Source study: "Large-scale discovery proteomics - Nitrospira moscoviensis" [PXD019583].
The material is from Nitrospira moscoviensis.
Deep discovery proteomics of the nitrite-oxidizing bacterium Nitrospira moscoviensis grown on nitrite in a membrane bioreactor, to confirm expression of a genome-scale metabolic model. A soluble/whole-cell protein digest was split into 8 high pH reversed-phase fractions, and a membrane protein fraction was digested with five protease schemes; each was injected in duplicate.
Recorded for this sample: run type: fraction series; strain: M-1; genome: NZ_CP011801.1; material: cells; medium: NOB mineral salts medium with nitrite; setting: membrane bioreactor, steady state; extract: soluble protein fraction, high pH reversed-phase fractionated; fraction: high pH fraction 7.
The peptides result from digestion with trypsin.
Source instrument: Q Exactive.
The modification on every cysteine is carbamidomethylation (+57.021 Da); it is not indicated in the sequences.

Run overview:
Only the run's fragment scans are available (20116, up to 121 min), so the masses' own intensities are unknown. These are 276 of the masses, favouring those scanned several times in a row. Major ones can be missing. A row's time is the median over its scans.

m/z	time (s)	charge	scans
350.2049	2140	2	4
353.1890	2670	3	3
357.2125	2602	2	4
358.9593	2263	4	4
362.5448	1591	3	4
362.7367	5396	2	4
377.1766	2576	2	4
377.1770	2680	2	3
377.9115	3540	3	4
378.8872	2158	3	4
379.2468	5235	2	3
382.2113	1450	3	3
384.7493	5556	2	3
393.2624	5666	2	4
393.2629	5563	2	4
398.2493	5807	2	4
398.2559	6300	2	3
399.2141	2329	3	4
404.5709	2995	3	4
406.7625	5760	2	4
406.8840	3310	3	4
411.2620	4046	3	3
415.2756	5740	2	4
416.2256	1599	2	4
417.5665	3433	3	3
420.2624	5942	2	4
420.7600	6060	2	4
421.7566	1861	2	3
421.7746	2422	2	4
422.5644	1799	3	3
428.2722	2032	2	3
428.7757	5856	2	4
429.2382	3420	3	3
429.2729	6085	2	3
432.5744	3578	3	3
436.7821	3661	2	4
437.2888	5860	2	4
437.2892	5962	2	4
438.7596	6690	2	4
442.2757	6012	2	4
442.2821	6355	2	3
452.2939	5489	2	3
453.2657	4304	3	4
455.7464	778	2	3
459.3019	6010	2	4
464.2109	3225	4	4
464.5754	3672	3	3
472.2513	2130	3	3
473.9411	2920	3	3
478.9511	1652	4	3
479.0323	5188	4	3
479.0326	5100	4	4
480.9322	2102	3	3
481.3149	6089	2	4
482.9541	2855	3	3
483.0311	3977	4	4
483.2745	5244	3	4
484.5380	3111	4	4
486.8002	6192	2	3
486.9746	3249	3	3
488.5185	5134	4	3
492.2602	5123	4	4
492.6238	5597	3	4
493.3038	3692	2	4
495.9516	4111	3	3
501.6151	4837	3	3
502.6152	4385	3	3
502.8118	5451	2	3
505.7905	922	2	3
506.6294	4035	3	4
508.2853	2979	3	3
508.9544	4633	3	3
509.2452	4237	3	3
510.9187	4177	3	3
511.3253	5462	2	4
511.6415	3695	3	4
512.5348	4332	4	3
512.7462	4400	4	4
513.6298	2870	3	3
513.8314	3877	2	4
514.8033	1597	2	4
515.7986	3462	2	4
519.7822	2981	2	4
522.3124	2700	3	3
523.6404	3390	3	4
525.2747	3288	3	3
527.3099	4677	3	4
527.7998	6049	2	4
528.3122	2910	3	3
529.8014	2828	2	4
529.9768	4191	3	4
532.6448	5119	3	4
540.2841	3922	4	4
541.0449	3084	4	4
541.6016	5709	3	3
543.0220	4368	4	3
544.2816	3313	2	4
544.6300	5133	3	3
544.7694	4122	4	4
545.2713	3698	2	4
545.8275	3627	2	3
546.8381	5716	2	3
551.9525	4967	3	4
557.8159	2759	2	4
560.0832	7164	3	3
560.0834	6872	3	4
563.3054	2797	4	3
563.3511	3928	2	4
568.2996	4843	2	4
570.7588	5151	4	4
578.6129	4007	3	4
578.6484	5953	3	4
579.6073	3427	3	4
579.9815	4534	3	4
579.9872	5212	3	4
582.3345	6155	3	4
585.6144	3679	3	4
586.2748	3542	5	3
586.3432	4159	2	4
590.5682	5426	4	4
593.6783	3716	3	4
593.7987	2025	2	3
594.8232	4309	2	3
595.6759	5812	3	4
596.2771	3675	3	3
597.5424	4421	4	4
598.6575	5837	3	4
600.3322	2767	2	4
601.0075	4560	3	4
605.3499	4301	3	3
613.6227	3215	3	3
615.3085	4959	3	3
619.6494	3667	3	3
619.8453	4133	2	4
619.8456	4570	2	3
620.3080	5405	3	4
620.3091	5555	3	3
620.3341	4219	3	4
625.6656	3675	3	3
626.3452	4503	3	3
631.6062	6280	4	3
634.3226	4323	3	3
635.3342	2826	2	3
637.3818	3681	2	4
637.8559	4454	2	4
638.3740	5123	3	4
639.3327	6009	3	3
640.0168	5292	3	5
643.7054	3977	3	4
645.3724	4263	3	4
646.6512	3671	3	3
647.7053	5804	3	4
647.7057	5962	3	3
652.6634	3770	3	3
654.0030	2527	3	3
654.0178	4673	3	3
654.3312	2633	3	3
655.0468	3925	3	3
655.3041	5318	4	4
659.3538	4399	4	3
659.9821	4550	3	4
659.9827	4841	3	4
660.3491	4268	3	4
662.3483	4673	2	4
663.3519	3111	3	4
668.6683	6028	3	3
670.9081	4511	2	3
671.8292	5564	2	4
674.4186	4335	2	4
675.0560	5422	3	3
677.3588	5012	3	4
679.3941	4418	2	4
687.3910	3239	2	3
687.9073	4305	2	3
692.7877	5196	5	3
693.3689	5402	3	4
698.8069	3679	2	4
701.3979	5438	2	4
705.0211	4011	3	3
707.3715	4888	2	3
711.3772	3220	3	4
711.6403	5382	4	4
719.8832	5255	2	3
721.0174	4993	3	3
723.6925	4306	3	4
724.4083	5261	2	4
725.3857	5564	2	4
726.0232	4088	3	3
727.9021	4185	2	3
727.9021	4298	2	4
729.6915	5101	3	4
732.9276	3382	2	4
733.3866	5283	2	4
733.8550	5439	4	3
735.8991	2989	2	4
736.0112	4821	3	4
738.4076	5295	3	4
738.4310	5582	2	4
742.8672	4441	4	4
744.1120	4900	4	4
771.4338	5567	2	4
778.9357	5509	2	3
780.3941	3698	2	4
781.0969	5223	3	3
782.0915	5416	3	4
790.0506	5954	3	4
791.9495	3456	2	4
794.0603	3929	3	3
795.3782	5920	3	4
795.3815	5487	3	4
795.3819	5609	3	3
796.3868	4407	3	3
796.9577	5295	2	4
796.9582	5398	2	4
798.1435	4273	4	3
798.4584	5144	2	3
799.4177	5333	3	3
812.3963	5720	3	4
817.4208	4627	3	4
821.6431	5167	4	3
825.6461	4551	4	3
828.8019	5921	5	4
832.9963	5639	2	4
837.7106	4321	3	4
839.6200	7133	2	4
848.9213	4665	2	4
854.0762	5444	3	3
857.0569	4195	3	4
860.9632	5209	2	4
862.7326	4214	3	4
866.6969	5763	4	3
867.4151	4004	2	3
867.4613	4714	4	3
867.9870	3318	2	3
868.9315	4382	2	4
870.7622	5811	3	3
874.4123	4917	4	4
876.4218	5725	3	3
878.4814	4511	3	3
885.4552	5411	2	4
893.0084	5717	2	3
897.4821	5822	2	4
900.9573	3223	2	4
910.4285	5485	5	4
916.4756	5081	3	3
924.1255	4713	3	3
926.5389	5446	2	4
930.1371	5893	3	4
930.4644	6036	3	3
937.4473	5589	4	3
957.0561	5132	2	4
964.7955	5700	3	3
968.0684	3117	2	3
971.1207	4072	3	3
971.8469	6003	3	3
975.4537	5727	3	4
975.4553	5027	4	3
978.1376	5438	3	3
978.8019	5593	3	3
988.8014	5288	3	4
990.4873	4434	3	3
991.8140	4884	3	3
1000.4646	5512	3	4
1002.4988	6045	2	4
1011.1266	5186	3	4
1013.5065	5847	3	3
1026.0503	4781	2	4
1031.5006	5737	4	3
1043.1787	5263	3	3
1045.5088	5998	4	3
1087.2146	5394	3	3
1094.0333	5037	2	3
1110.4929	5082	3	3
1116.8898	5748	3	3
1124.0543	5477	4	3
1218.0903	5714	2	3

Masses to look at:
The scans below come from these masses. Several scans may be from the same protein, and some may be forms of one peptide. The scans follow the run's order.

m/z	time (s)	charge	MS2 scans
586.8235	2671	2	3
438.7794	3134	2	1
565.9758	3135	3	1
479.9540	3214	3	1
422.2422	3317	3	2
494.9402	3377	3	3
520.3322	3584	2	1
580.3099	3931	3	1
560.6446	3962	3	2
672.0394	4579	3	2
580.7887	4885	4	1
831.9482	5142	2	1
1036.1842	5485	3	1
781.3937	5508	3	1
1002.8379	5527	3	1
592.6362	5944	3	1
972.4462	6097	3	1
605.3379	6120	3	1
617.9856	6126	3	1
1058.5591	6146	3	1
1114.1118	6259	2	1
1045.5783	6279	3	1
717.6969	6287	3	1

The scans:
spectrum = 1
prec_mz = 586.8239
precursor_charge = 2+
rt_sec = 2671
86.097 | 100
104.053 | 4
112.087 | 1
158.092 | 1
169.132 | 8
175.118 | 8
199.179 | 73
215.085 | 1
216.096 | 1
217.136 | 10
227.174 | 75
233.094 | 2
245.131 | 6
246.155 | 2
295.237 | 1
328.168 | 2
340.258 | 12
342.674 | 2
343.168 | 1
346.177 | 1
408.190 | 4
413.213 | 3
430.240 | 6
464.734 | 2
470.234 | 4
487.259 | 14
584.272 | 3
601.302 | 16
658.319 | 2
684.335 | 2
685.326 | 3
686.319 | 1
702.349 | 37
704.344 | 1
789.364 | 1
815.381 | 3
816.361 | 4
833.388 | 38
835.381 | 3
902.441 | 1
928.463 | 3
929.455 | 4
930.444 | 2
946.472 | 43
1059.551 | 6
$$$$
Explained peaks: 175.118 is y(1) +R | 246.155 is y(2) +A | 430.240 is y(4) +PS | 487.259 is y(5) +G | 601.302 is y(6) +N | 702.349 is y(7) +T | 833.388 is y(8) +M | 946.472 is y(9) +L | 1059.551 is y(10) +L | 227.174 is b(2) +IL | 340.258 is b(3) +L | 158.092 is y(1)-NH3 | 413.213 is y(4)-NH3 | 470.234 is y(5)-NH3 | 584.272 is y(6)-NH3 | 684.335 is y(7)-H2O | 685.326 is y(7)-NH3 | 342.674 is y(7)-H2O^2 | 343.168 is y(7)-NH3^2 | 815.381 is y(8)-H2O | 816.361 is y(8)-NH3 | 408.190 is y(8)-H2O^2 | 928.463 is y(9)-H2O | 464.734 is y(9)-H2O^2 | 199.179 is a(2) | 215.085 is int. MT-H2O | 216.096 is int. TN | 217.136 is int. LM-CO | 233.094 is int. MT | 245.131 is int. LM | 328.168 is int. LMT-H2O | 346.177 is int. LMT | 86.097 is imm(L/I) | 104.053 is imm(M) | 112.087 is imm(R-NH3)
Possible peptides:
1. ILLMTNGPSAR [0.99]
Protein: ABC transporter, ATP-binding protein NrtD (NITMOv2_1273, A0A0K2G9Q5)

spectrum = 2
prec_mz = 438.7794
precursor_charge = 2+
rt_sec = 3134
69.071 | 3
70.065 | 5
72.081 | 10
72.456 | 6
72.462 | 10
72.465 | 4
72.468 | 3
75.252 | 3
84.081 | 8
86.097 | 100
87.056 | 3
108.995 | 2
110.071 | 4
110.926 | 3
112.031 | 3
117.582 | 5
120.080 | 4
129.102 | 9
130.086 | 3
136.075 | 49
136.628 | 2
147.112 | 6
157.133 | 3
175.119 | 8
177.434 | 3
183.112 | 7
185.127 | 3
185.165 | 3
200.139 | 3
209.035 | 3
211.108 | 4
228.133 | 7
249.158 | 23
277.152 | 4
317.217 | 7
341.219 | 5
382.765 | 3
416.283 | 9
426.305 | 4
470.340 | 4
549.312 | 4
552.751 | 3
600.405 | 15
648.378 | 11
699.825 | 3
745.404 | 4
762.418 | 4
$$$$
Explained peaks: 147.112 is y(1) +K | 317.217 is y(3) +GL | 416.283 is y(4) +V | 600.405 is y(6) +AL | 277.152 is b(2) +YI | 129.102 is y(1)-H2O | 130.086 is y(1)-NH3 | 249.158 is a(2) | 157.133 is int. IA-CO | 185.127 is int. IA | 341.219 is int. ALVG | 72.081 is imm(V) | 84.081 is imm(K-NH3) | 86.097 is imm(L/I) | 136.075 is imm(Y)
Possible peptides:
1. YIALVGLK [0.98]
Protein: ABC transporter, ATP-binding protein NrtD (NITMOv2_1273, A0A0K2G9Q5)

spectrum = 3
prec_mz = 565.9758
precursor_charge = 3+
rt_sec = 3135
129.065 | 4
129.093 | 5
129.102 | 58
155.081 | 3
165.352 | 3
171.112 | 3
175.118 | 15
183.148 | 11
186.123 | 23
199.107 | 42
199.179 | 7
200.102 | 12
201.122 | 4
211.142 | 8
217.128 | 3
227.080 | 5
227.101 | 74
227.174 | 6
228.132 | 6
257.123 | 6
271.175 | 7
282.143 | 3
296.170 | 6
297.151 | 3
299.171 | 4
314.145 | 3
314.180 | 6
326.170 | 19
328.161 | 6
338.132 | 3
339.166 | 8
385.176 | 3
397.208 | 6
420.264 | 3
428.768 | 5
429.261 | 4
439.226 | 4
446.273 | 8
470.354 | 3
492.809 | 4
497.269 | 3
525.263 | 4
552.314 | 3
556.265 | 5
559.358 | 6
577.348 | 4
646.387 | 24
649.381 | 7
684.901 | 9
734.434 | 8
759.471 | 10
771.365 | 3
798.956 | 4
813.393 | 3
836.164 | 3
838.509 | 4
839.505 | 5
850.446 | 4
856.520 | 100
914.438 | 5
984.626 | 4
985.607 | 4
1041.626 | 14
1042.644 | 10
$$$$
Explained peaks: 175.118 is y(1) +R | 556.265 is y(4) +HM(+15.99)P | 813.393 is y(7) +SAV | 914.438 is y(8) +T | 439.226 is b(4)-H2O | 552.314 is b(5)-H2O
Possible peptides:
1. QNTIILVTSAVHM(+15.99)PR [0.90]
Protein: DUF218 domain-containing protein (NITMOv2_4013, A0A0K2GIF6)

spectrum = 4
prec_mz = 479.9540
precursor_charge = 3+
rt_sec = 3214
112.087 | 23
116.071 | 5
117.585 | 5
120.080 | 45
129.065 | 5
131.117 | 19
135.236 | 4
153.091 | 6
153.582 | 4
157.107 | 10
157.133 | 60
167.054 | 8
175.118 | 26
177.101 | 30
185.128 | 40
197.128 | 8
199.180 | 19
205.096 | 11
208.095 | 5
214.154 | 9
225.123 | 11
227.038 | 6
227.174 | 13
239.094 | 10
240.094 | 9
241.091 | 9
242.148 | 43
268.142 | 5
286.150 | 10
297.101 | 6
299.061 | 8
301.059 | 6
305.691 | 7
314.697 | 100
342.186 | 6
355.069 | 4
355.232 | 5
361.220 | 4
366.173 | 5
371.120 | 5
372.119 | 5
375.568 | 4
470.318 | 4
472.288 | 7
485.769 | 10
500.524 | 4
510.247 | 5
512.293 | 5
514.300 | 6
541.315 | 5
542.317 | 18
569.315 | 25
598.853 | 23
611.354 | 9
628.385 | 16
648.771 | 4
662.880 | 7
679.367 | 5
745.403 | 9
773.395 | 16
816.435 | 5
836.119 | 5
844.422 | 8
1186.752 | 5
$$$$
Explained peaks: 175.118 is y(1) +R | 628.385 is y(5) | 314.697 is y(5)^2 | 485.769 is y(8)^2 +LND | 542.317 is y(9)^2 +L | 598.853 is y(10)^2 +I | 662.880 is y(11)^2 +Q | 242.148 is b(2) +IQ | 355.232 is b(3) +I | 157.107 is y(1)-H2O | 514.300 is y(4)-NH3 | 611.354 is y(5)-NH3 | 305.691 is y(5)-H2O^2 | 225.123 is b(2)-NH3 | 214.154 is a(2) | 112.087 is imm(R-NH3)
Possible peptides:
1. IQILLNDPSLRR [0.99]
Protein: Putative Phosphatidylinositol alpha-mannosyltransferase (NITMOv2_3525, A0A0K2GH39)

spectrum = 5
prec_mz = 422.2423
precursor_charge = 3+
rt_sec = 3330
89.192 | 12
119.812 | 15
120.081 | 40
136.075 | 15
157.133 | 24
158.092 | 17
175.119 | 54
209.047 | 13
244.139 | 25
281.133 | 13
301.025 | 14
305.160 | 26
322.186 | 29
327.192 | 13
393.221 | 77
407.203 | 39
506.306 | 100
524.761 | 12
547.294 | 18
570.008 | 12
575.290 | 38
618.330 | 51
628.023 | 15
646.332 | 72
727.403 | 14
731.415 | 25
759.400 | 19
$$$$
Explained peaks: 175.119 is y(1) +R | 322.186 is y(2) +F | 393.221 is y(3) +A | 506.306 is y(4) +L | 244.139 is b(2) +SR | 407.203 is b(3) +Y | 575.290 is b(5) +PA | 646.332 is b(6) +A | 759.400 is b(7) +I | 158.092 is y(1)-NH3 | 305.160 is y(2)-NH3 | 547.294 is a(5) | 618.330 is a(6) | 731.415 is a(7) | 120.081 is imm(F) | 136.075 is imm(Y)
Possible peptides:
1. SRYPAAILAFR [0.99]
Protein: Putative Phosphatidylinositol alpha-mannosyltransferase (NITMOv2_3525, A0A0K2GH39)

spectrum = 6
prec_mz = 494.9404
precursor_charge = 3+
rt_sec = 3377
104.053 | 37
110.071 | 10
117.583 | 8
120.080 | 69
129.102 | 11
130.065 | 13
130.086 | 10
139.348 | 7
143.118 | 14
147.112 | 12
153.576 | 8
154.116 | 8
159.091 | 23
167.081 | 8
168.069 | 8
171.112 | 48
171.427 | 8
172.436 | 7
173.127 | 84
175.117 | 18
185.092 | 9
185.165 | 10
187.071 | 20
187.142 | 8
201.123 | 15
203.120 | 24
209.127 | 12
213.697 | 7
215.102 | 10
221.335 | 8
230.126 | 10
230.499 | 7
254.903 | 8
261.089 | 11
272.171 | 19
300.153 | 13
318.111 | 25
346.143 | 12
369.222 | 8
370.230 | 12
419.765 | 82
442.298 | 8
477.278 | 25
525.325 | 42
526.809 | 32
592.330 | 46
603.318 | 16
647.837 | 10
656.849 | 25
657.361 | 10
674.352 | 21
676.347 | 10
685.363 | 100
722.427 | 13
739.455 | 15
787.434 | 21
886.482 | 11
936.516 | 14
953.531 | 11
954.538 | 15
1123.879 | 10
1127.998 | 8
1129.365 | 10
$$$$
Explained peaks: 175.117 is y(1) +R | 272.171 is y(2) +P | 525.325 is y(4) +PR | 739.455 is y(6) +TI | 370.230 is y(6)^2 | 419.765 is y(7)^2 +V | 477.278 is y(8)^2 +D | 526.809 is y(9)^2 +V | 592.330 is y(10)^2 +M | 656.849 is y(11)^2 +E | 685.363 is y(12)^2 +G | 171.112 is b(2) +IG | 300.153 is b(3) +E | 722.427 is y(6)-NH3 | 936.516 is y(8)-NH3 | 647.837 is y(11)-H2O^2 | 676.347 is y(12)-H2O^2 | 143.118 is a(2) | 173.127 is int. VT-CO | 187.071 is int. GE | 201.123 is int. VT | 215.102 is int. VD | 261.089 is int. EM | 318.111 is int. GEM | 346.143 is int. MVD | 104.053 is imm(M)
Possible peptides:
1. IGEMVDVTIPRPR [0.99]
Protein: ABC transporter, ATP-binding protein NrtD (NITMOv2_1273, A0A0K2G9Q5)

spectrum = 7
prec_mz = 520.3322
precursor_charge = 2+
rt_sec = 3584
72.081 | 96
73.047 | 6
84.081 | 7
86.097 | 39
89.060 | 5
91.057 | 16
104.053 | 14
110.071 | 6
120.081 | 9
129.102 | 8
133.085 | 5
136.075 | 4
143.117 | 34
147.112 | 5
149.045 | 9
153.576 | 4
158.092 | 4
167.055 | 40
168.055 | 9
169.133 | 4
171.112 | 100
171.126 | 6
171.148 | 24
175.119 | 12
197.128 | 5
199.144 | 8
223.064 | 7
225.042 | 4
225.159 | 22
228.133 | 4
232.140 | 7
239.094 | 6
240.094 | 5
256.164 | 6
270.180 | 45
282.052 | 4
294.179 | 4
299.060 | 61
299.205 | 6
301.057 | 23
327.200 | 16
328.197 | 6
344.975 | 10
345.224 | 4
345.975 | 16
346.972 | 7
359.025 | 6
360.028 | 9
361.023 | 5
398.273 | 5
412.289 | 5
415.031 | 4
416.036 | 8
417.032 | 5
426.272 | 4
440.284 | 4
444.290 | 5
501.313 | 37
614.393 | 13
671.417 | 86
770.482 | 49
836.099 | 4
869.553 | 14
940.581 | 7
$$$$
Explained peaks: 175.119 is y(1) +R | 232.140 is y(2) +G | 345.224 is y(3) +L | 444.290 is y(4) +V | 501.313 is y(5) +G | 614.393 is y(6) +I | 671.417 is y(7) +G | 770.482 is y(8) +V | 869.553 is y(9) +V | 940.581 is y(10) +A | 171.112 is b(2) +VA | 270.180 is b(3) +V | 426.272 is b(5) +VG | 158.092 is y(1)-NH3 | 328.197 is y(3)-NH3 | 143.117 is a(2) | 398.273 is a(5) | 171.148 is int. VV-CO | 199.144 is int. VV | 228.133 is int. GIG | 256.164 is int. VVG | 327.200 is int. AVVG | 72.081 is imm(V) | 86.097 is imm(L/I)
Possible peptides:
1. VAVVGIGVLGR [0.99]
Protein: 3-hydroxyacid dehydrogenase (NITMOv2_4821, A0A0K2GK06)

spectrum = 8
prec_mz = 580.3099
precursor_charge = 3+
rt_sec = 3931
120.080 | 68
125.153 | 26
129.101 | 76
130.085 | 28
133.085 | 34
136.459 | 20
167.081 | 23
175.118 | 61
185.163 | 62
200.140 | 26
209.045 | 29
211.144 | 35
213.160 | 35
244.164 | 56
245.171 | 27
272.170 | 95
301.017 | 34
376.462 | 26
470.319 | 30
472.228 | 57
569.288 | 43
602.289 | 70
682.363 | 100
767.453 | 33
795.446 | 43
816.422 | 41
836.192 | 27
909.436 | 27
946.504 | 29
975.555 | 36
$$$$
Explained peaks: 175.118 is y(1) +R | 272.170 is y(2) +P | 602.289 is y(5) +SNE | 816.422 is y(7) +TL | 472.228 is b(3) +RWE | 569.288 is b(4) +P | 682.363 is b(5) +L | 795.446 is b(6) +L | 767.453 is a(6)
Possible peptides:
1. RWEPLLQTLSNEPR [0.99]
Protein: 3-hydroxyacid dehydrogenase (NITMOv2_4821, A0A0K2GK06)

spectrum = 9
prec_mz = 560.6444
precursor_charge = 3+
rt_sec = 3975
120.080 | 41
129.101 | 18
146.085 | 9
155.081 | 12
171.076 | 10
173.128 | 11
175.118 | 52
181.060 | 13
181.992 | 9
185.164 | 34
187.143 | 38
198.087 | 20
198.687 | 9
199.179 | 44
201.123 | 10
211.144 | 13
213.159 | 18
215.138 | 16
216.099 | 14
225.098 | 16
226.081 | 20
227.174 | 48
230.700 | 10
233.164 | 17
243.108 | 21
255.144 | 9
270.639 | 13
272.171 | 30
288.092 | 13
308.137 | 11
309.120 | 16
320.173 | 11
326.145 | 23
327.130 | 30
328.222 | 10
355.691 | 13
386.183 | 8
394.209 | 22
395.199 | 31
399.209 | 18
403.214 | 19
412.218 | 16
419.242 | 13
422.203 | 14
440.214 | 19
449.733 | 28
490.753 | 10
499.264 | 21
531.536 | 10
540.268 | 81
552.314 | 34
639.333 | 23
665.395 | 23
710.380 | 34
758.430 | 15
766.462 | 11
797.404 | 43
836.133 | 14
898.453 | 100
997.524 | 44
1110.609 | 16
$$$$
Against scan 3, this peptide measures about 15.99 Da lighter. Recurring here: that scan's y(1). Moved by the same mass: that scan's y(4) to 540.268, y(7) to 797.404, y(8) to 898.453.
Explained peaks: 175.118 is y(1) +R | 272.171 is y(2) +P | 403.214 is y(3) +M | 540.268 is y(4) +H | 270.639 is y(4)^2 | 639.333 is y(5) +V | 320.173 is y(5)^2 | 710.380 is y(6) +A | 355.691 is y(6)^2 | 797.404 is y(7) +S | 399.209 is y(7)^2 | 898.453 is y(8) +T | 449.733 is y(8)^2 | 997.524 is y(9) +V | 499.264 is y(9)^2 | 1110.609 is y(10) +L | 243.108 is b(2) +QN | 255.144 is y(2)-NH3 | 386.183 is y(3)-NH3 | 490.753 is y(9)-NH3^2 | 225.098 is b(2)-H2O | 226.081 is b(2)-NH3 | 326.145 is b(3)-H2O | 327.130 is b(3)-NH3 | 440.214 is b(4)-NH3 | 552.314 is b(5)-H2O | 665.395 is b(6)-H2O | 173.128 is int. VT-CO | 185.164 is int. LV-CO | 187.143 is int. TI-CO | 198.087 is int. NT-H2O | 199.179 is int. II-CO | 201.123 is int. VT | 213.159 is int. LV | 215.138 is int. TI | 216.099 is int. NT | 227.174 is int. II | 328.222 is int. TII
Possible peptides:
1. QNTIILVTSAVHMPR [0.99]
Protein: DUF218 domain-containing protein (NITMOv2_4013, A0A0K2GIF6)

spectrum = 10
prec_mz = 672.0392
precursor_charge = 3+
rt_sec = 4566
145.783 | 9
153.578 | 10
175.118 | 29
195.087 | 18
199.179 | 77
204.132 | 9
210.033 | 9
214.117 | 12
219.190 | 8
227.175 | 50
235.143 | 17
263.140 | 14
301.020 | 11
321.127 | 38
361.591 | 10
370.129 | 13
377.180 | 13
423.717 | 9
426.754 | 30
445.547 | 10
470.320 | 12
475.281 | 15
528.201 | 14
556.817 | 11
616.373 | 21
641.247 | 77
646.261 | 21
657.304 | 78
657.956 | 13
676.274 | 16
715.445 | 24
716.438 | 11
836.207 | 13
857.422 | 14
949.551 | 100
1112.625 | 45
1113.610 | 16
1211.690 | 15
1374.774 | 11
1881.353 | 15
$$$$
Explained peaks: 175.118 is y(1) +R | 616.373 is y(6) | 715.445 is y(7) +V | 426.754 is y(8)^2 +H | 949.551 is y(9) +P | 475.281 is y(9)^2 | 1112.625 is y(10) +Y | 556.817 is y(10)^2 | 1211.690 is y(11) +V | 1374.774 is y(12) +Y | 227.175 is b(2) +LL | 199.179 is a(2) | 214.117 is int. GGV | 235.143 is int. VY-CO | 263.140 is int. VY | 377.180 is int. GGVY
Possible peptides:
1. LLAEGGVYVYPHVGGLLTR [0.99]
Protein: Uncharacterized protein (NITMOv2_2441, A0A0K2GDA6)

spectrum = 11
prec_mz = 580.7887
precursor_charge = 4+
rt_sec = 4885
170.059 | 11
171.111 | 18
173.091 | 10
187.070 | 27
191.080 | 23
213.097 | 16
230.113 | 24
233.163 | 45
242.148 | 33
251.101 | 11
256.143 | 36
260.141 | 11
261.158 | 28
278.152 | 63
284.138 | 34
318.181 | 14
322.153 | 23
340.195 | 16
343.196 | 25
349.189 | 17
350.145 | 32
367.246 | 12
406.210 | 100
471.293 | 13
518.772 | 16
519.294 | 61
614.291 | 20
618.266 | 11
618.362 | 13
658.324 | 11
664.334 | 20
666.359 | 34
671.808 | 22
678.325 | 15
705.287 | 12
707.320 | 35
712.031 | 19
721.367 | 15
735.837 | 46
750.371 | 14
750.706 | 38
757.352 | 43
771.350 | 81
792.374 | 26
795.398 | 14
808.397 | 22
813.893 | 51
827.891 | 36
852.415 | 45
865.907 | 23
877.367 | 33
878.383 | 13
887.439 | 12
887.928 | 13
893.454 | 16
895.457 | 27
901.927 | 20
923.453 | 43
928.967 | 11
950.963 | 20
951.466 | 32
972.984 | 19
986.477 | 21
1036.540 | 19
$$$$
Explained peaks: 278.152 is y(2) +MK | 349.189 is y(3) +A | 406.210 is y(4) +G | 519.294 is y(5) +L | 618.362 is y(6) +V | 712.031 is y(19)^3 | 750.371 is y(20)^3 +D | 187.070 is b(2) +AD | 986.477 is b(18)^2 | 260.141 is y(2)-H2O
Possible peptides:
1. ADYWMPLRPESDGALVLGAMK [0.40]
2. anything else [0.60]

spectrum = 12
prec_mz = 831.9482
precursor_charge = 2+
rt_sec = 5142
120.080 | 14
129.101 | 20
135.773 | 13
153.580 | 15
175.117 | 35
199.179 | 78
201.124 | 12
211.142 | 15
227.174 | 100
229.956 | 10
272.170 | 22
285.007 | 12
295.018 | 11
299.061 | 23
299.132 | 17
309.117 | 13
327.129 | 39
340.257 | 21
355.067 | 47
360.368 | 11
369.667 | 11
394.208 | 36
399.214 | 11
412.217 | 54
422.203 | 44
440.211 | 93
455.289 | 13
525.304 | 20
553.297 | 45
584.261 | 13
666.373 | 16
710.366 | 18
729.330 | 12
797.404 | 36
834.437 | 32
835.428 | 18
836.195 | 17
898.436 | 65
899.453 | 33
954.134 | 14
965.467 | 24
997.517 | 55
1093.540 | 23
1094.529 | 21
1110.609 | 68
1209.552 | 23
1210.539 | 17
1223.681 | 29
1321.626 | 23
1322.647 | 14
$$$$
Compared with scan 9, the neutral mass is about 17.03 Da lighter. The peaks in common include that scan's y(1), y(2), y(6), y(7), y(7)^2, y(8), y(9) and y(10).
Explained peaks: 175.117 is y(1) +R | 272.170 is y(2) +P | 710.366 is y(6) | 797.404 is y(7) +S | 399.214 is y(7)^2 | 898.436 is y(8) +T | 997.517 is y(9) +V | 1110.609 is y(10) +L | 1223.681 is y(11) +I | 327.129 is b(3) +(-17.03)-QNT | 440.211 is b(4) +I | 553.297 is b(5) +I | 666.373 is b(6) +L | 309.117 is b(3)-H2O | 422.203 is b(4)-H2O | 299.132 is a(3) | 412.217 is a(4) | 525.304 is a(5) | 340.257 is int. IIL
Possible peptides:
1. (-17.03)-QNTIILVTSAVHMPR [0.99]
Protein: DUF218 domain-containing protein (NITMOv2_4013, A0A0K2GIF6)

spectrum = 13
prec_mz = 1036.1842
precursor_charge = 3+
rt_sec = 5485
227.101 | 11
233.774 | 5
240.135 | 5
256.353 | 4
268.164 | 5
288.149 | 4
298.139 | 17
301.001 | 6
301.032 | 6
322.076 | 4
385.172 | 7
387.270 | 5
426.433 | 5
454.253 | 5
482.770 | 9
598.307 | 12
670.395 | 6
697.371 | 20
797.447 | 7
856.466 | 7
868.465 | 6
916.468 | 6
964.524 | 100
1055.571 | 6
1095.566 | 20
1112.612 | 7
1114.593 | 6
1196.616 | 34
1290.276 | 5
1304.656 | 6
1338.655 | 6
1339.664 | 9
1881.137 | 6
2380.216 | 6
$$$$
Explained peaks: nothing assigned
Possible peptides: unassigned

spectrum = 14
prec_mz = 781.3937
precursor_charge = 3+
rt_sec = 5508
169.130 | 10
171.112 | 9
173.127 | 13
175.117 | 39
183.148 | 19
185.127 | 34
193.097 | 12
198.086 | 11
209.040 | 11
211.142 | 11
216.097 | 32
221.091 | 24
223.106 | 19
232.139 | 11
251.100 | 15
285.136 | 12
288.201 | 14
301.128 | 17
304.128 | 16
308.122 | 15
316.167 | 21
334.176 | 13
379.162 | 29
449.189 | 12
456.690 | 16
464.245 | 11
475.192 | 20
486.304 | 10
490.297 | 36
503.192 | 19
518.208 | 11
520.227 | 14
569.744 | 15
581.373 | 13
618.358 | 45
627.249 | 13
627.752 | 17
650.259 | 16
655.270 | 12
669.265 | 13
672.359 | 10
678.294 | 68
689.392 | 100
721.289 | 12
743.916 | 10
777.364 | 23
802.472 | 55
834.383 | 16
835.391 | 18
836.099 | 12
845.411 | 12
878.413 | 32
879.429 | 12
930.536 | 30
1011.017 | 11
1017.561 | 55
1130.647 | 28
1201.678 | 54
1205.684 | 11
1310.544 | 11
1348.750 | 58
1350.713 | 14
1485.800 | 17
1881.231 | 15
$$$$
Explained peaks: 175.117 is y(1) +R | 288.201 is y(2) +L | 490.297 is y(4) +TT | 618.358 is y(5) +Q | 689.392 is y(6) +A | 802.472 is y(7) +L | 930.536 is y(8) +Q | 1017.561 is y(9) +S | 1130.647 is y(10) +L | 1201.678 is y(11) +A | 1348.750 is y(12) +F | 1485.800 is y(13) +H | 1011.017 is y(18)^2 | 379.162 is b(4) | 672.359 is y(6)-NH3 | 304.128 is b(3)-H2O | 171.112 is int. GI | 185.127 is int. AL | 193.097 is int. YG-CO | 198.086 is int. SQ-H2O | 216.097 is int. SQ | 221.091 is int. YG | 223.106 is int. SY-CO | 251.100 is int. SY | 301.128 is int. YH | 308.122 is int. SYG | 334.176 is int. YGI
Possible peptides:
1. ASYGISDYHFALSQLAQTTLR [0.99]
Protein: Stomatin-like protein 2 (Stoml, A0A0K2GK56)

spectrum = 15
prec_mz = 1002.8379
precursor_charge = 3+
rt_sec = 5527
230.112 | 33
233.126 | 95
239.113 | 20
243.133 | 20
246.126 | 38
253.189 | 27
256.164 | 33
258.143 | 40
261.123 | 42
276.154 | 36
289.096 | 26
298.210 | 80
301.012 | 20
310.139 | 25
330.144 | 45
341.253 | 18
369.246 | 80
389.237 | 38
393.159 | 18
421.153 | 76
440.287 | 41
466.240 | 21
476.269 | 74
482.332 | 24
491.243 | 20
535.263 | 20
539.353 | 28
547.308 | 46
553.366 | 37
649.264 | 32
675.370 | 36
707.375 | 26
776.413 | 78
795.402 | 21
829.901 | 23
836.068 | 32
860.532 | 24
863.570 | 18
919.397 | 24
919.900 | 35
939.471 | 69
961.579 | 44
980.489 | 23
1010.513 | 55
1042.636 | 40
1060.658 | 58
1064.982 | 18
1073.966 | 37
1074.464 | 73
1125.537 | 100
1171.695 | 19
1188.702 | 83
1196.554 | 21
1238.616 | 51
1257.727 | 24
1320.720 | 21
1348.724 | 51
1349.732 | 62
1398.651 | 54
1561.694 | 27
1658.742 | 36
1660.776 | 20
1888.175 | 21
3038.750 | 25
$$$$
Explained peaks: 276.154 is y(2) +EK | 389.237 is y(3) +L | 476.269 is y(4) +S | 547.308 is y(5) +A | 675.370 is y(6) +Q | 776.413 is y(7) +T | 939.471 is y(8) +Y | 1010.513 is y(9) +A | 1125.537 is y(10) +D | 1238.616 is y(11) +I | 1398.651 is y(12) +C | 1561.694 is y(13) +Y | 1658.742 is y(14) +P | 829.901 is y(14)^2 | 298.210 is b(3) +ALI | 369.246 is b(4) +A | 482.332 is b(5) +L | 553.366 is b(6) +A | 860.532 is b(9) +VAH | 961.579 is b(10) +T | 1060.658 is b(11) +V | 1188.702 is b(12) +Q | 1348.724 is b(13) +C | 258.143 is y(2)-H2O | 1064.982 is y(18)-H2O^2 | 1042.636 is b(11)-H2O | 1171.695 is b(12)-NH3 | 341.253 is a(4) | 230.112 is int. TQ | 233.126 is int. PY-CO | 239.113 is int. HT | 243.133 is int. LE | 256.164 is int. ALA | 261.123 is int. PY | 289.096 is int. QC | 421.153 is int. CPY | 466.240 is int. HTVQ | 649.264 is int. PYCID | 1349.732 is b(13) isotope
Possible peptides:
1. ALIALAVAHTVQCPYCIDAYTQASLEK [0.99]
Protein: 4-carboxymuconolactone decarboxylase (NITMOv2_0039, A0A0K2G6C1)

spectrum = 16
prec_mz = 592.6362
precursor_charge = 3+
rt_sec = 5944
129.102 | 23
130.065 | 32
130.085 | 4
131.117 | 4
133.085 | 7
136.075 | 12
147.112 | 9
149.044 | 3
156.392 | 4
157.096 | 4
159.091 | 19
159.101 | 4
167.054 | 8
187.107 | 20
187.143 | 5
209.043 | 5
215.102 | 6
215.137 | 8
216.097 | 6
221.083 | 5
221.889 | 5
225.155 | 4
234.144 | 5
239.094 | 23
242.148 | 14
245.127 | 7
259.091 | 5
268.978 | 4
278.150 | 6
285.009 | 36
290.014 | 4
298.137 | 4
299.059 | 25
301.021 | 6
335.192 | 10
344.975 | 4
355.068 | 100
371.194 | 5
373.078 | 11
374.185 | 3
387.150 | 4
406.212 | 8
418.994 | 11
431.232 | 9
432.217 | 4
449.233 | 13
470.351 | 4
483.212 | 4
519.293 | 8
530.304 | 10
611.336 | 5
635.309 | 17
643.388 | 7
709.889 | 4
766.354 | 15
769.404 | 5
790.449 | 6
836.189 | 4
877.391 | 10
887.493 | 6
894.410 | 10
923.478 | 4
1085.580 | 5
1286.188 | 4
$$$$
Explained peaks: 147.112 is y(1) +K | 234.144 is y(2) +S | 335.192 is y(3) +T | 449.233 is y(4) +N | 635.309 is y(5) +W | 766.354 is y(6) +M | 894.410 is y(7) +Q | 157.096 is b(2) +GV | 769.404 is b(7) | 130.085 is y(1)-NH3 | 877.391 is y(7)-NH3 | 129.102 is a(2) | 387.150 is int. QEE | 159.091 is imm(W)
Possible peptides:
1. GVIQEELIQMWNTSK [0.99]
Protein: ABC transporter, ATP-binding protein NrtD (NITMOv2_1273, A0A0K2G9Q5)

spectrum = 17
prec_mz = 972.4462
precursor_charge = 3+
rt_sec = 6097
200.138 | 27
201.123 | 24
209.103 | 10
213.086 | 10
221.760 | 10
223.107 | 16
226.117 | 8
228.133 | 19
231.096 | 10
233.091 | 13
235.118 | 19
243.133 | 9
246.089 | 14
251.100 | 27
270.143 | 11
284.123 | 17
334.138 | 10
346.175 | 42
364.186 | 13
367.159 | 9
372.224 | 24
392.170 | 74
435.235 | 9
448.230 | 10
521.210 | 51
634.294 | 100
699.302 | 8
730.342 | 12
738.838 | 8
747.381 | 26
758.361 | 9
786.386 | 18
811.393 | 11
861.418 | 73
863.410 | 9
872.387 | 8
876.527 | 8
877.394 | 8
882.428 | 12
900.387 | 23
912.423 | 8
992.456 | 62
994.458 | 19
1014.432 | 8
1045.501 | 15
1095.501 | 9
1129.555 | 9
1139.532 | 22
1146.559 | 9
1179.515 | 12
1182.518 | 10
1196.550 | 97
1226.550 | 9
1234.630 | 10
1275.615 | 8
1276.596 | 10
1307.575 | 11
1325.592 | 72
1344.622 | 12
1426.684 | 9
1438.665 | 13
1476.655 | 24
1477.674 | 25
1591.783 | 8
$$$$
Explained peaks: 392.170 is y(3) +GCR | 521.210 is y(4) +E | 634.294 is y(5) +L | 747.381 is y(6) +I | 861.418 is y(7) +N | 992.456 is y(8) +M | 1139.532 is y(9) +F | 1196.550 is y(10) +G | 1325.592 is y(11) +E | 1438.665 is y(12) +I | 1226.550 is y(21)^2 | 251.100 is b(2) +YS | 364.186 is b(3) +L | 1045.501 is b(9) | 1146.559 is b(10) +T | 1275.615 is b(11) +E | 1476.655 is b(13) +SN | 738.838 is b(13)^2 | 730.342 is y(6)-NH3 | 1179.515 is y(10)-NH3 | 1307.575 is y(11)-H2O | 233.091 is b(2)-H2O | 346.175 is b(3)-H2O | 1344.622 is b(12)-H2O | 786.386 is b(14)-H2O^2 | 223.107 is a(2) | 200.138 is int. NI-CO | 201.123 is int. SL | 209.103 is int. HA | 213.086 is int. TE-H2O | 228.133 is int. NI | 231.096 is int. TE | 235.118 is int. PH | 243.133 is int. IE | 246.089 is int. MN | 334.138 is int. EGF | 448.230 is int. VNPH | 699.302 is int. PHAYTE
Possible peptides:
1. YSLVNPHAYTESNIEGFMNILEGCR as its M+1 isotope [0.85]
2. anything else [0.15]
Protein: Putative 37.6 kDa protein in cld 5'region (NITMOv2_4523, A0A0K2GJV1)

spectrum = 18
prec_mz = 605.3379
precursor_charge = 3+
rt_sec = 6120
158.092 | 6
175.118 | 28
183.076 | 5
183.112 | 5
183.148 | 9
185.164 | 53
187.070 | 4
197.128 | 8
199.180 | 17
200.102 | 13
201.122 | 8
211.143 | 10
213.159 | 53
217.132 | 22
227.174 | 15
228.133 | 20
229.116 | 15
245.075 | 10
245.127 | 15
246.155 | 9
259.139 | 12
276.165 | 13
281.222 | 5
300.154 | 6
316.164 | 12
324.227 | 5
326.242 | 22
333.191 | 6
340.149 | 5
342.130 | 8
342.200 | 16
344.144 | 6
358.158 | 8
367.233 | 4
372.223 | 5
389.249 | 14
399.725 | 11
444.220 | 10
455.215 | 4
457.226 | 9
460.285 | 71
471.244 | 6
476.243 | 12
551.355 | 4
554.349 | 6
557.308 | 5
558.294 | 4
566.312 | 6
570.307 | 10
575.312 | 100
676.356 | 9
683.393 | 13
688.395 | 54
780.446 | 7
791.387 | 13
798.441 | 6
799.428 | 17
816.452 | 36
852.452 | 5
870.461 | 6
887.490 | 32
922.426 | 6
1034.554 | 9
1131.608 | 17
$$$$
Explained peaks: 175.118 is y(1) +R | 276.165 is y(2) +T | 389.249 is y(3) +L | 460.285 is y(4) +A | 575.312 is y(5) +D | 688.395 is y(6) +I | 816.452 is y(7) +Q | 887.490 is y(8) +A | 1034.554 is y(9) +F | 1131.608 is y(10) +P | 566.312 is y(10)^2 | 213.159 is b(2) +VL | 326.242 is b(3) +L | 554.349 is b(5) +LD | 683.393 is b(6) +E | 780.446 is b(7) +P | 158.092 is y(1)-NH3 | 259.139 is y(2)-NH3 | 372.223 is y(3)-NH3 | 798.441 is y(7)-H2O | 799.428 is y(7)-NH3 | 399.725 is y(7)-H2O^2 | 870.461 is y(8)-NH3 | 185.164 is a(2) | 187.070 is int. DA | 199.180 is int. LL-CO | 200.102 is int. AQ | 201.122 is int. LD-CO | 217.132 is int. PF-CO | 227.174 is int. LL | 229.116 is int. LD | 245.075 is int. DE | 245.127 is int. PF | 300.154 is int. IDA | 316.164 is int. PFA | 340.149 is int. LDE-H2O | 342.130 is int. DEP | 342.200 is int. LLD | 358.158 is int. LDE | 444.220 is int. PFAQ | 471.244 is int. LLDE | 557.308 is int. PFAQI
Possible peptides:
1. VLLLDEPFAQIDALTR [0.99]
Protein: ABC transporter, ATP-binding protein NrtD (NITMOv2_1273, A0A0K2G9Q5)
Apparently also in the isolation window: INIPLISAAMDTVTEAR (3+), giving 228.133 is b(2) | 246.155 is y(2) | 476.243 is y(4) | 551.355 is b(5) | 676.356 is y(6) | 791.387 is y(7) | 922.426 is y(8)

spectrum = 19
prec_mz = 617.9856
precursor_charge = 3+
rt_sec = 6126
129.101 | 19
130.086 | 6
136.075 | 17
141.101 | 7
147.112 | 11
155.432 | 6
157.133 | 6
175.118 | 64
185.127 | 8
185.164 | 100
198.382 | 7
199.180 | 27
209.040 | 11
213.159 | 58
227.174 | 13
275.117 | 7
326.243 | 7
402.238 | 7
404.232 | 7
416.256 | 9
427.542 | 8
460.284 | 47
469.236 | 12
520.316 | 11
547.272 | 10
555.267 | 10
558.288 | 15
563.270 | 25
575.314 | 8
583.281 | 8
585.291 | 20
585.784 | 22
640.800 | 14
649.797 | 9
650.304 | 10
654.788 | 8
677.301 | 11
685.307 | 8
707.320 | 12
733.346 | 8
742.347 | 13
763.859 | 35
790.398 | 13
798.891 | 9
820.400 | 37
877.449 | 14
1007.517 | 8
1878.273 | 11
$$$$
Explained peaks: 175.118 is y(1) +R | 460.284 is y(4) +ALT | 585.291 is y(10)^2 | 649.797 is y(11)^2 +E | 707.320 is y(12)^2 +D | 763.859 is y(13)^2 +L | 820.400 is y(14)^2 +L | 547.272 is y(14)^3 | 213.159 is b(2) +VL | 326.243 is b(3) +L | 640.800 is y(11)-H2O^2 | 185.164 is a(2) | 157.133 is int. AL-CO | 185.127 is int. AL | 199.180 is int. LL-CO | 227.174 is int. LL | 650.304 is y(11)^2 isotope
Possible peptides:
1. VLLLDEPFAQIDALTR and a calcium ion in place of two protons (+37.947 Da), position not fixed by the fragments [0.40]
2. anything else [0.60]
Protein: ABC transporter, ATP-binding protein NrtD (NITMOv2_1273, A0A0K2G9Q5), if the peptide is right

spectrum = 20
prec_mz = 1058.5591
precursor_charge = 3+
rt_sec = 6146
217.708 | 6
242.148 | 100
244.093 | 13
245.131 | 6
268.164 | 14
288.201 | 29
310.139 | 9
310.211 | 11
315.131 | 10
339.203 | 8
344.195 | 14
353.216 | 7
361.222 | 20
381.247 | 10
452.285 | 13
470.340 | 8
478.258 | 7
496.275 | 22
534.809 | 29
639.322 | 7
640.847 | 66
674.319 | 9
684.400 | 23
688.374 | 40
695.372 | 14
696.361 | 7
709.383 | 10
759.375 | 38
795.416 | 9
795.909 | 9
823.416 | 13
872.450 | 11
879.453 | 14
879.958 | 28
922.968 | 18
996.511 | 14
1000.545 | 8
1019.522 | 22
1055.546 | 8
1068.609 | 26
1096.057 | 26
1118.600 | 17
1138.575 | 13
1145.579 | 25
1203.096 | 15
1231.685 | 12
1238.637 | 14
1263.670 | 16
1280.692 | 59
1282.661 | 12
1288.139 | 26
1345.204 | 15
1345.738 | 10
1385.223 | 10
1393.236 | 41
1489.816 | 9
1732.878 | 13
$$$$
Explained peaks: 684.400 is y(6) | 478.258 is y(8)^2 +RD | 1068.609 is y(9) +L | 534.809 is y(9)^2 | 1280.692 is y(11) +PD | 640.847 is y(11)^2 | 795.416 is y(14)^2 +PPD | 879.453 is y(16)^2 +PA | 922.968 is y(17)^2 +S | 996.511 is y(18)^2 +F | 1096.057 is y(20)^2 +AQ | 1145.579 is y(21)^2 +V | 1203.096 is y(22)^2 +D | 1288.139 is y(24)^2 +GL | 1393.236 is y(26)^2 +PI | 242.148 is b(3) +VAA | 1263.670 is y(11)-NH3 | 268.164 is int. PIG | 310.139 is int. PPD | 381.247 is int. PIGL | 496.275 is int. PIGLD | 879.958 is y(16)^2 isotope
Possible peptides:
1. VAAFPIGLDVAQFSPAPPDPDLRDELGLPR [0.90]
Protein: Putative Phosphatidylinositol alpha-mannosyltransferase (NITMOv2_3525, A0A0K2GH39)

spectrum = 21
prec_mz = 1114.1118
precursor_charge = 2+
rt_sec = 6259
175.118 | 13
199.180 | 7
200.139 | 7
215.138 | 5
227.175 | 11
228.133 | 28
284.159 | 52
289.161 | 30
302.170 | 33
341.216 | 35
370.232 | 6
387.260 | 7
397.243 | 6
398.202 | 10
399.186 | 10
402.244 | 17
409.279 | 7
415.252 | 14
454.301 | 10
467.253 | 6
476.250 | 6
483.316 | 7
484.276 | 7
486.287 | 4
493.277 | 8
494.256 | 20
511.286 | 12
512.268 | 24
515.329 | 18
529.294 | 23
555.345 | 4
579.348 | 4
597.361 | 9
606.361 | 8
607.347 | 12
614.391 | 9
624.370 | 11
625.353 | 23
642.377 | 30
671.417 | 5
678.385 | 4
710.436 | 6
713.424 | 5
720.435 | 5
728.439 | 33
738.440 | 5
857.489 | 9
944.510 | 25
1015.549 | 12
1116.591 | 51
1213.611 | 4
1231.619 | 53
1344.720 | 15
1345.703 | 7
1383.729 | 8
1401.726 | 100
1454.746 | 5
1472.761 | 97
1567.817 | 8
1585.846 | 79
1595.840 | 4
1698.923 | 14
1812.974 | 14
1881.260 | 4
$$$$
Explained peaks: 175.118 is y(1) +R | 289.161 is y(3) +GG | 402.244 is y(4) +L | 515.329 is y(5) +L | 614.391 is y(6) +V | 671.417 is y(7) +G | 728.439 is y(8) +G | 944.510 is y(10) +SE | 1015.549 is y(11) +A | 1116.591 is y(12) +T | 1231.619 is y(13) +D | 1401.726 is y(15) +GL | 1472.761 is y(16) +A | 1585.846 is y(17) +I | 1698.923 is y(18) +I | 1812.974 is y(19) +N | 302.170 is b(3) +STL | 415.252 is b(4) +L | 529.294 is b(5) +N | 642.377 is b(6) +I | 1213.611 is y(13)-H2O | 1454.746 is y(16)-H2O | 284.159 is b(3)-H2O | 397.243 is b(4)-H2O | 511.286 is b(5)-H2O | 512.268 is b(5)-NH3 | 624.370 is b(6)-H2O | 625.353 is b(6)-NH3 | 738.440 is b(7)-NH3 | 387.260 is a(4) | 199.180 is int. LL-CO | 200.139 is int. LN-CO | 215.138 is int. TL | 227.175 is int. LL | 228.133 is int. LN | 341.216 is int. LLN | 454.301 is int. LLNI
Possible peptides:
1. STLLNIIAGLDTASEGGVLLGGR [0.99]
Protein: ABC transporter, ATP-binding protein NrtD (NITMOv2_1273, A0A0K2G9Q5)

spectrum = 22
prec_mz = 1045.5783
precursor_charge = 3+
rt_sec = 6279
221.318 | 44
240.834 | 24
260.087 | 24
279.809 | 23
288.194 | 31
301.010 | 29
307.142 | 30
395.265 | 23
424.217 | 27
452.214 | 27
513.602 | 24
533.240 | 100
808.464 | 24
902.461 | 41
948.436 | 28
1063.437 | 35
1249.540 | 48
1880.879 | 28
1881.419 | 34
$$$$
Explained peaks: nothing assigned
Possible peptides: unknown

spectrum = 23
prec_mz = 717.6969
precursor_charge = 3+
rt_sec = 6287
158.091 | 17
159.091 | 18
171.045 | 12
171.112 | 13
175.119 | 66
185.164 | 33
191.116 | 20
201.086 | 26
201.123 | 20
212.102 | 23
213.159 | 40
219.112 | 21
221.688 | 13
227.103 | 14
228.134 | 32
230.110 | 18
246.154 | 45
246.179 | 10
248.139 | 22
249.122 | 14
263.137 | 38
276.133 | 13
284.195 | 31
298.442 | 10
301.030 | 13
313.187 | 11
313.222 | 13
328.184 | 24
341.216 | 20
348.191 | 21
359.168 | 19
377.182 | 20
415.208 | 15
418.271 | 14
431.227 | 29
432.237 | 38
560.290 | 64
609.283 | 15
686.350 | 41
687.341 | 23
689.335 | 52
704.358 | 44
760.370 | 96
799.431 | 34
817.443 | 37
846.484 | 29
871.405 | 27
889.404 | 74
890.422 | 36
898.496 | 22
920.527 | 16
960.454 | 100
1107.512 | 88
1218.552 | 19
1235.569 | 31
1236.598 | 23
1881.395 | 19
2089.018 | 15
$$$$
Explained peaks: 175.119 is y(1) +R | 246.154 is y(2) +A | 432.237 is y(3) +W | 560.290 is y(4) +Q | 689.335 is y(5) +E | 760.370 is y(6) +A | 889.404 is y(7) +E | 960.454 is y(8) +A | 1107.512 is y(9) +F | 1235.569 is y(10) +Q | 230.110 is b(2) +QT | 377.182 is b(3) +F | 704.358 is b(6) +VLD | 817.443 is b(7) +L | 158.091 is y(1)-NH3 | 415.208 is y(3)-NH3 | 871.405 is y(7)-H2O | 1218.552 is y(10)-NH3 | 609.283 is y(10)-H2O^2 | 212.102 is b(2)-H2O | 359.168 is b(3)-H2O | 686.350 is b(6)-H2O | 687.341 is b(6)-NH3 | 799.431 is b(7)-H2O | 898.496 is b(8)-H2O | 185.164 is int. VL-CO | 191.116 is int. FA-CO | 201.086 is int. AE | 213.159 is int. VL | 219.112 is int. FA | 228.134 is int. VQ | 248.139 is int. QF-CO | 249.122 is int. TF | 276.133 is int. QF | 328.184 is int. VLD | 341.216 is int. LVQ | 348.191 is int. TFV | 159.091 is imm(W)
Possible peptides:
1. QTFVLDLVQFAEAEQWAR [0.99]
Protein: Uncharacterized protein (NITMOv2_2441, A0A0K2GDA6)

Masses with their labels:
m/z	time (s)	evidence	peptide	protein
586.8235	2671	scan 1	ILLMTNGPSAR	ABC transporter, ATP-binding protein NrtD (A0A0K2G9Q5)
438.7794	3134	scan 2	YIALVGLK	ABC transporter, ATP-binding protein NrtD (A0A0K2G9Q5)
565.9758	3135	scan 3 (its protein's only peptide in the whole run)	QNTIILVTSAVHM(+15.99)PR	DUF218 domain-containing protein (A0A0K2GIF6) (rests on one peptide)
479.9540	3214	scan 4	IQILLNDPSLRR	Putative Phosphatidylinositol alpha-mannosyltransferase (A0A0K2GH39)
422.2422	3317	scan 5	SRYPAAILAFR	Putative Phosphatidylinositol alpha-mannosyltransferase (A0A0K2GH39)
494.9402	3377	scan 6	IGEMVDVTIPRPR	ABC transporter, ATP-binding protein NrtD (A0A0K2G9Q5)
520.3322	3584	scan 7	VAVVGIGVLGR	3-hydroxyacid dehydrogenase (A0A0K2GK06)
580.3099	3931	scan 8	RWEPLLQTLSNEPR	3-hydroxyacid dehydrogenase (A0A0K2GK06)
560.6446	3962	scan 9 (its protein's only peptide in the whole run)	QNTIILVTSAVHMPR	DUF218 domain-containing protein (A0A0K2GIF6) (rests on one peptide)
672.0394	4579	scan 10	LLAEGGVYVYPHVGGLLTR	Uncharacterized protein (A0A0K2GDA6)
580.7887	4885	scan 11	ADYWMPLRPESDGALVLGAMK (only a guess)	-
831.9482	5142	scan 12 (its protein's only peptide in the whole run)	(-17.03)-QNTIILVTSAVHMPR	DUF218 domain-containing protein (A0A0K2GIF6) (rests on one peptide)
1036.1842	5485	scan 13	no label	-
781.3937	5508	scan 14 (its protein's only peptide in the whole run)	ASYGISDYHFALSQLAQTTLR	Stoml (rests on one peptide)
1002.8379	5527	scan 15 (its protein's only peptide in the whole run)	ALIALAVAHTVQCPYCIDAYTQASLEK	4-carboxymuconolactone decarboxylase (A0A0K2G6C1) (rests on one peptide)
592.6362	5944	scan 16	GVIQEELIQMWNTSK	ABC transporter, ATP-binding protein NrtD (A0A0K2G9Q5)
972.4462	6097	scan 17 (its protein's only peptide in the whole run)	YSLVNPHAYTESNIEGFMNILEGCR as its M+1 isotope	Putative 37.6 kDa protein in cld 5'region (A0A0K2GJV1) (rests on one peptide)
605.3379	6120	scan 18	VLLLDEPFAQIDALTR	ABC transporter, ATP-binding protein NrtD (A0A0K2G9Q5)
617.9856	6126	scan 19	VLLLDEPFAQIDALTR with a calcium ion in place of two protons (+37.947 Da) (unlocalised) (only a guess)	ABC transporter, ATP-binding protein NrtD (A0A0K2G9Q5), if the peptide is right
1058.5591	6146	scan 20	VAAFPIGLDVAQFSPAPPDPDLRDELGLPR	Putative Phosphatidylinositol alpha-mannosyltransferase (A0A0K2GH39)
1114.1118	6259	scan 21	STLLNIIAGLDTASEGGVLLGGR	ABC transporter, ATP-binding protein NrtD (A0A0K2G9Q5)
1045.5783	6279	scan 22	no label	-
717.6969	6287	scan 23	QTFVLDLVQFAEAEQWAR	Uncharacterized protein (A0A0K2GDA6)

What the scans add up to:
- Scans 1, 2, 6, 16, 18 and 21: 6 peptides of ABC transporter, ATP-binding protein NrtD (NITMOv2_1273, A0A0K2G9Q5). These scans cover residues 49-71, 122-129, 159-189 and 209-232 of its 280 residues. Scan 19 may belong here too.
- Scans 4, 5 and 20: 3 peptides of Putative Phosphatidylinositol alpha-mannosyltransferase (NITMOv2_3525, A0A0K2GH39). These scans cover residues 62-72, 157-186 and 323-334 of its 371 residues.
- Scans 7 and 8: 2 peptides of 3-hydroxyacid dehydrogenase (NITMOv2_4821, A0A0K2GK06). These scans cover residues 3-13 and 143-156 of its 289 residues.
- Scans 10 and 23: 2 peptides of Uncharacterized protein (NITMOv2_2441, A0A0K2GDA6). These scans cover residues 64-82 and 98-115 of its 284 residues.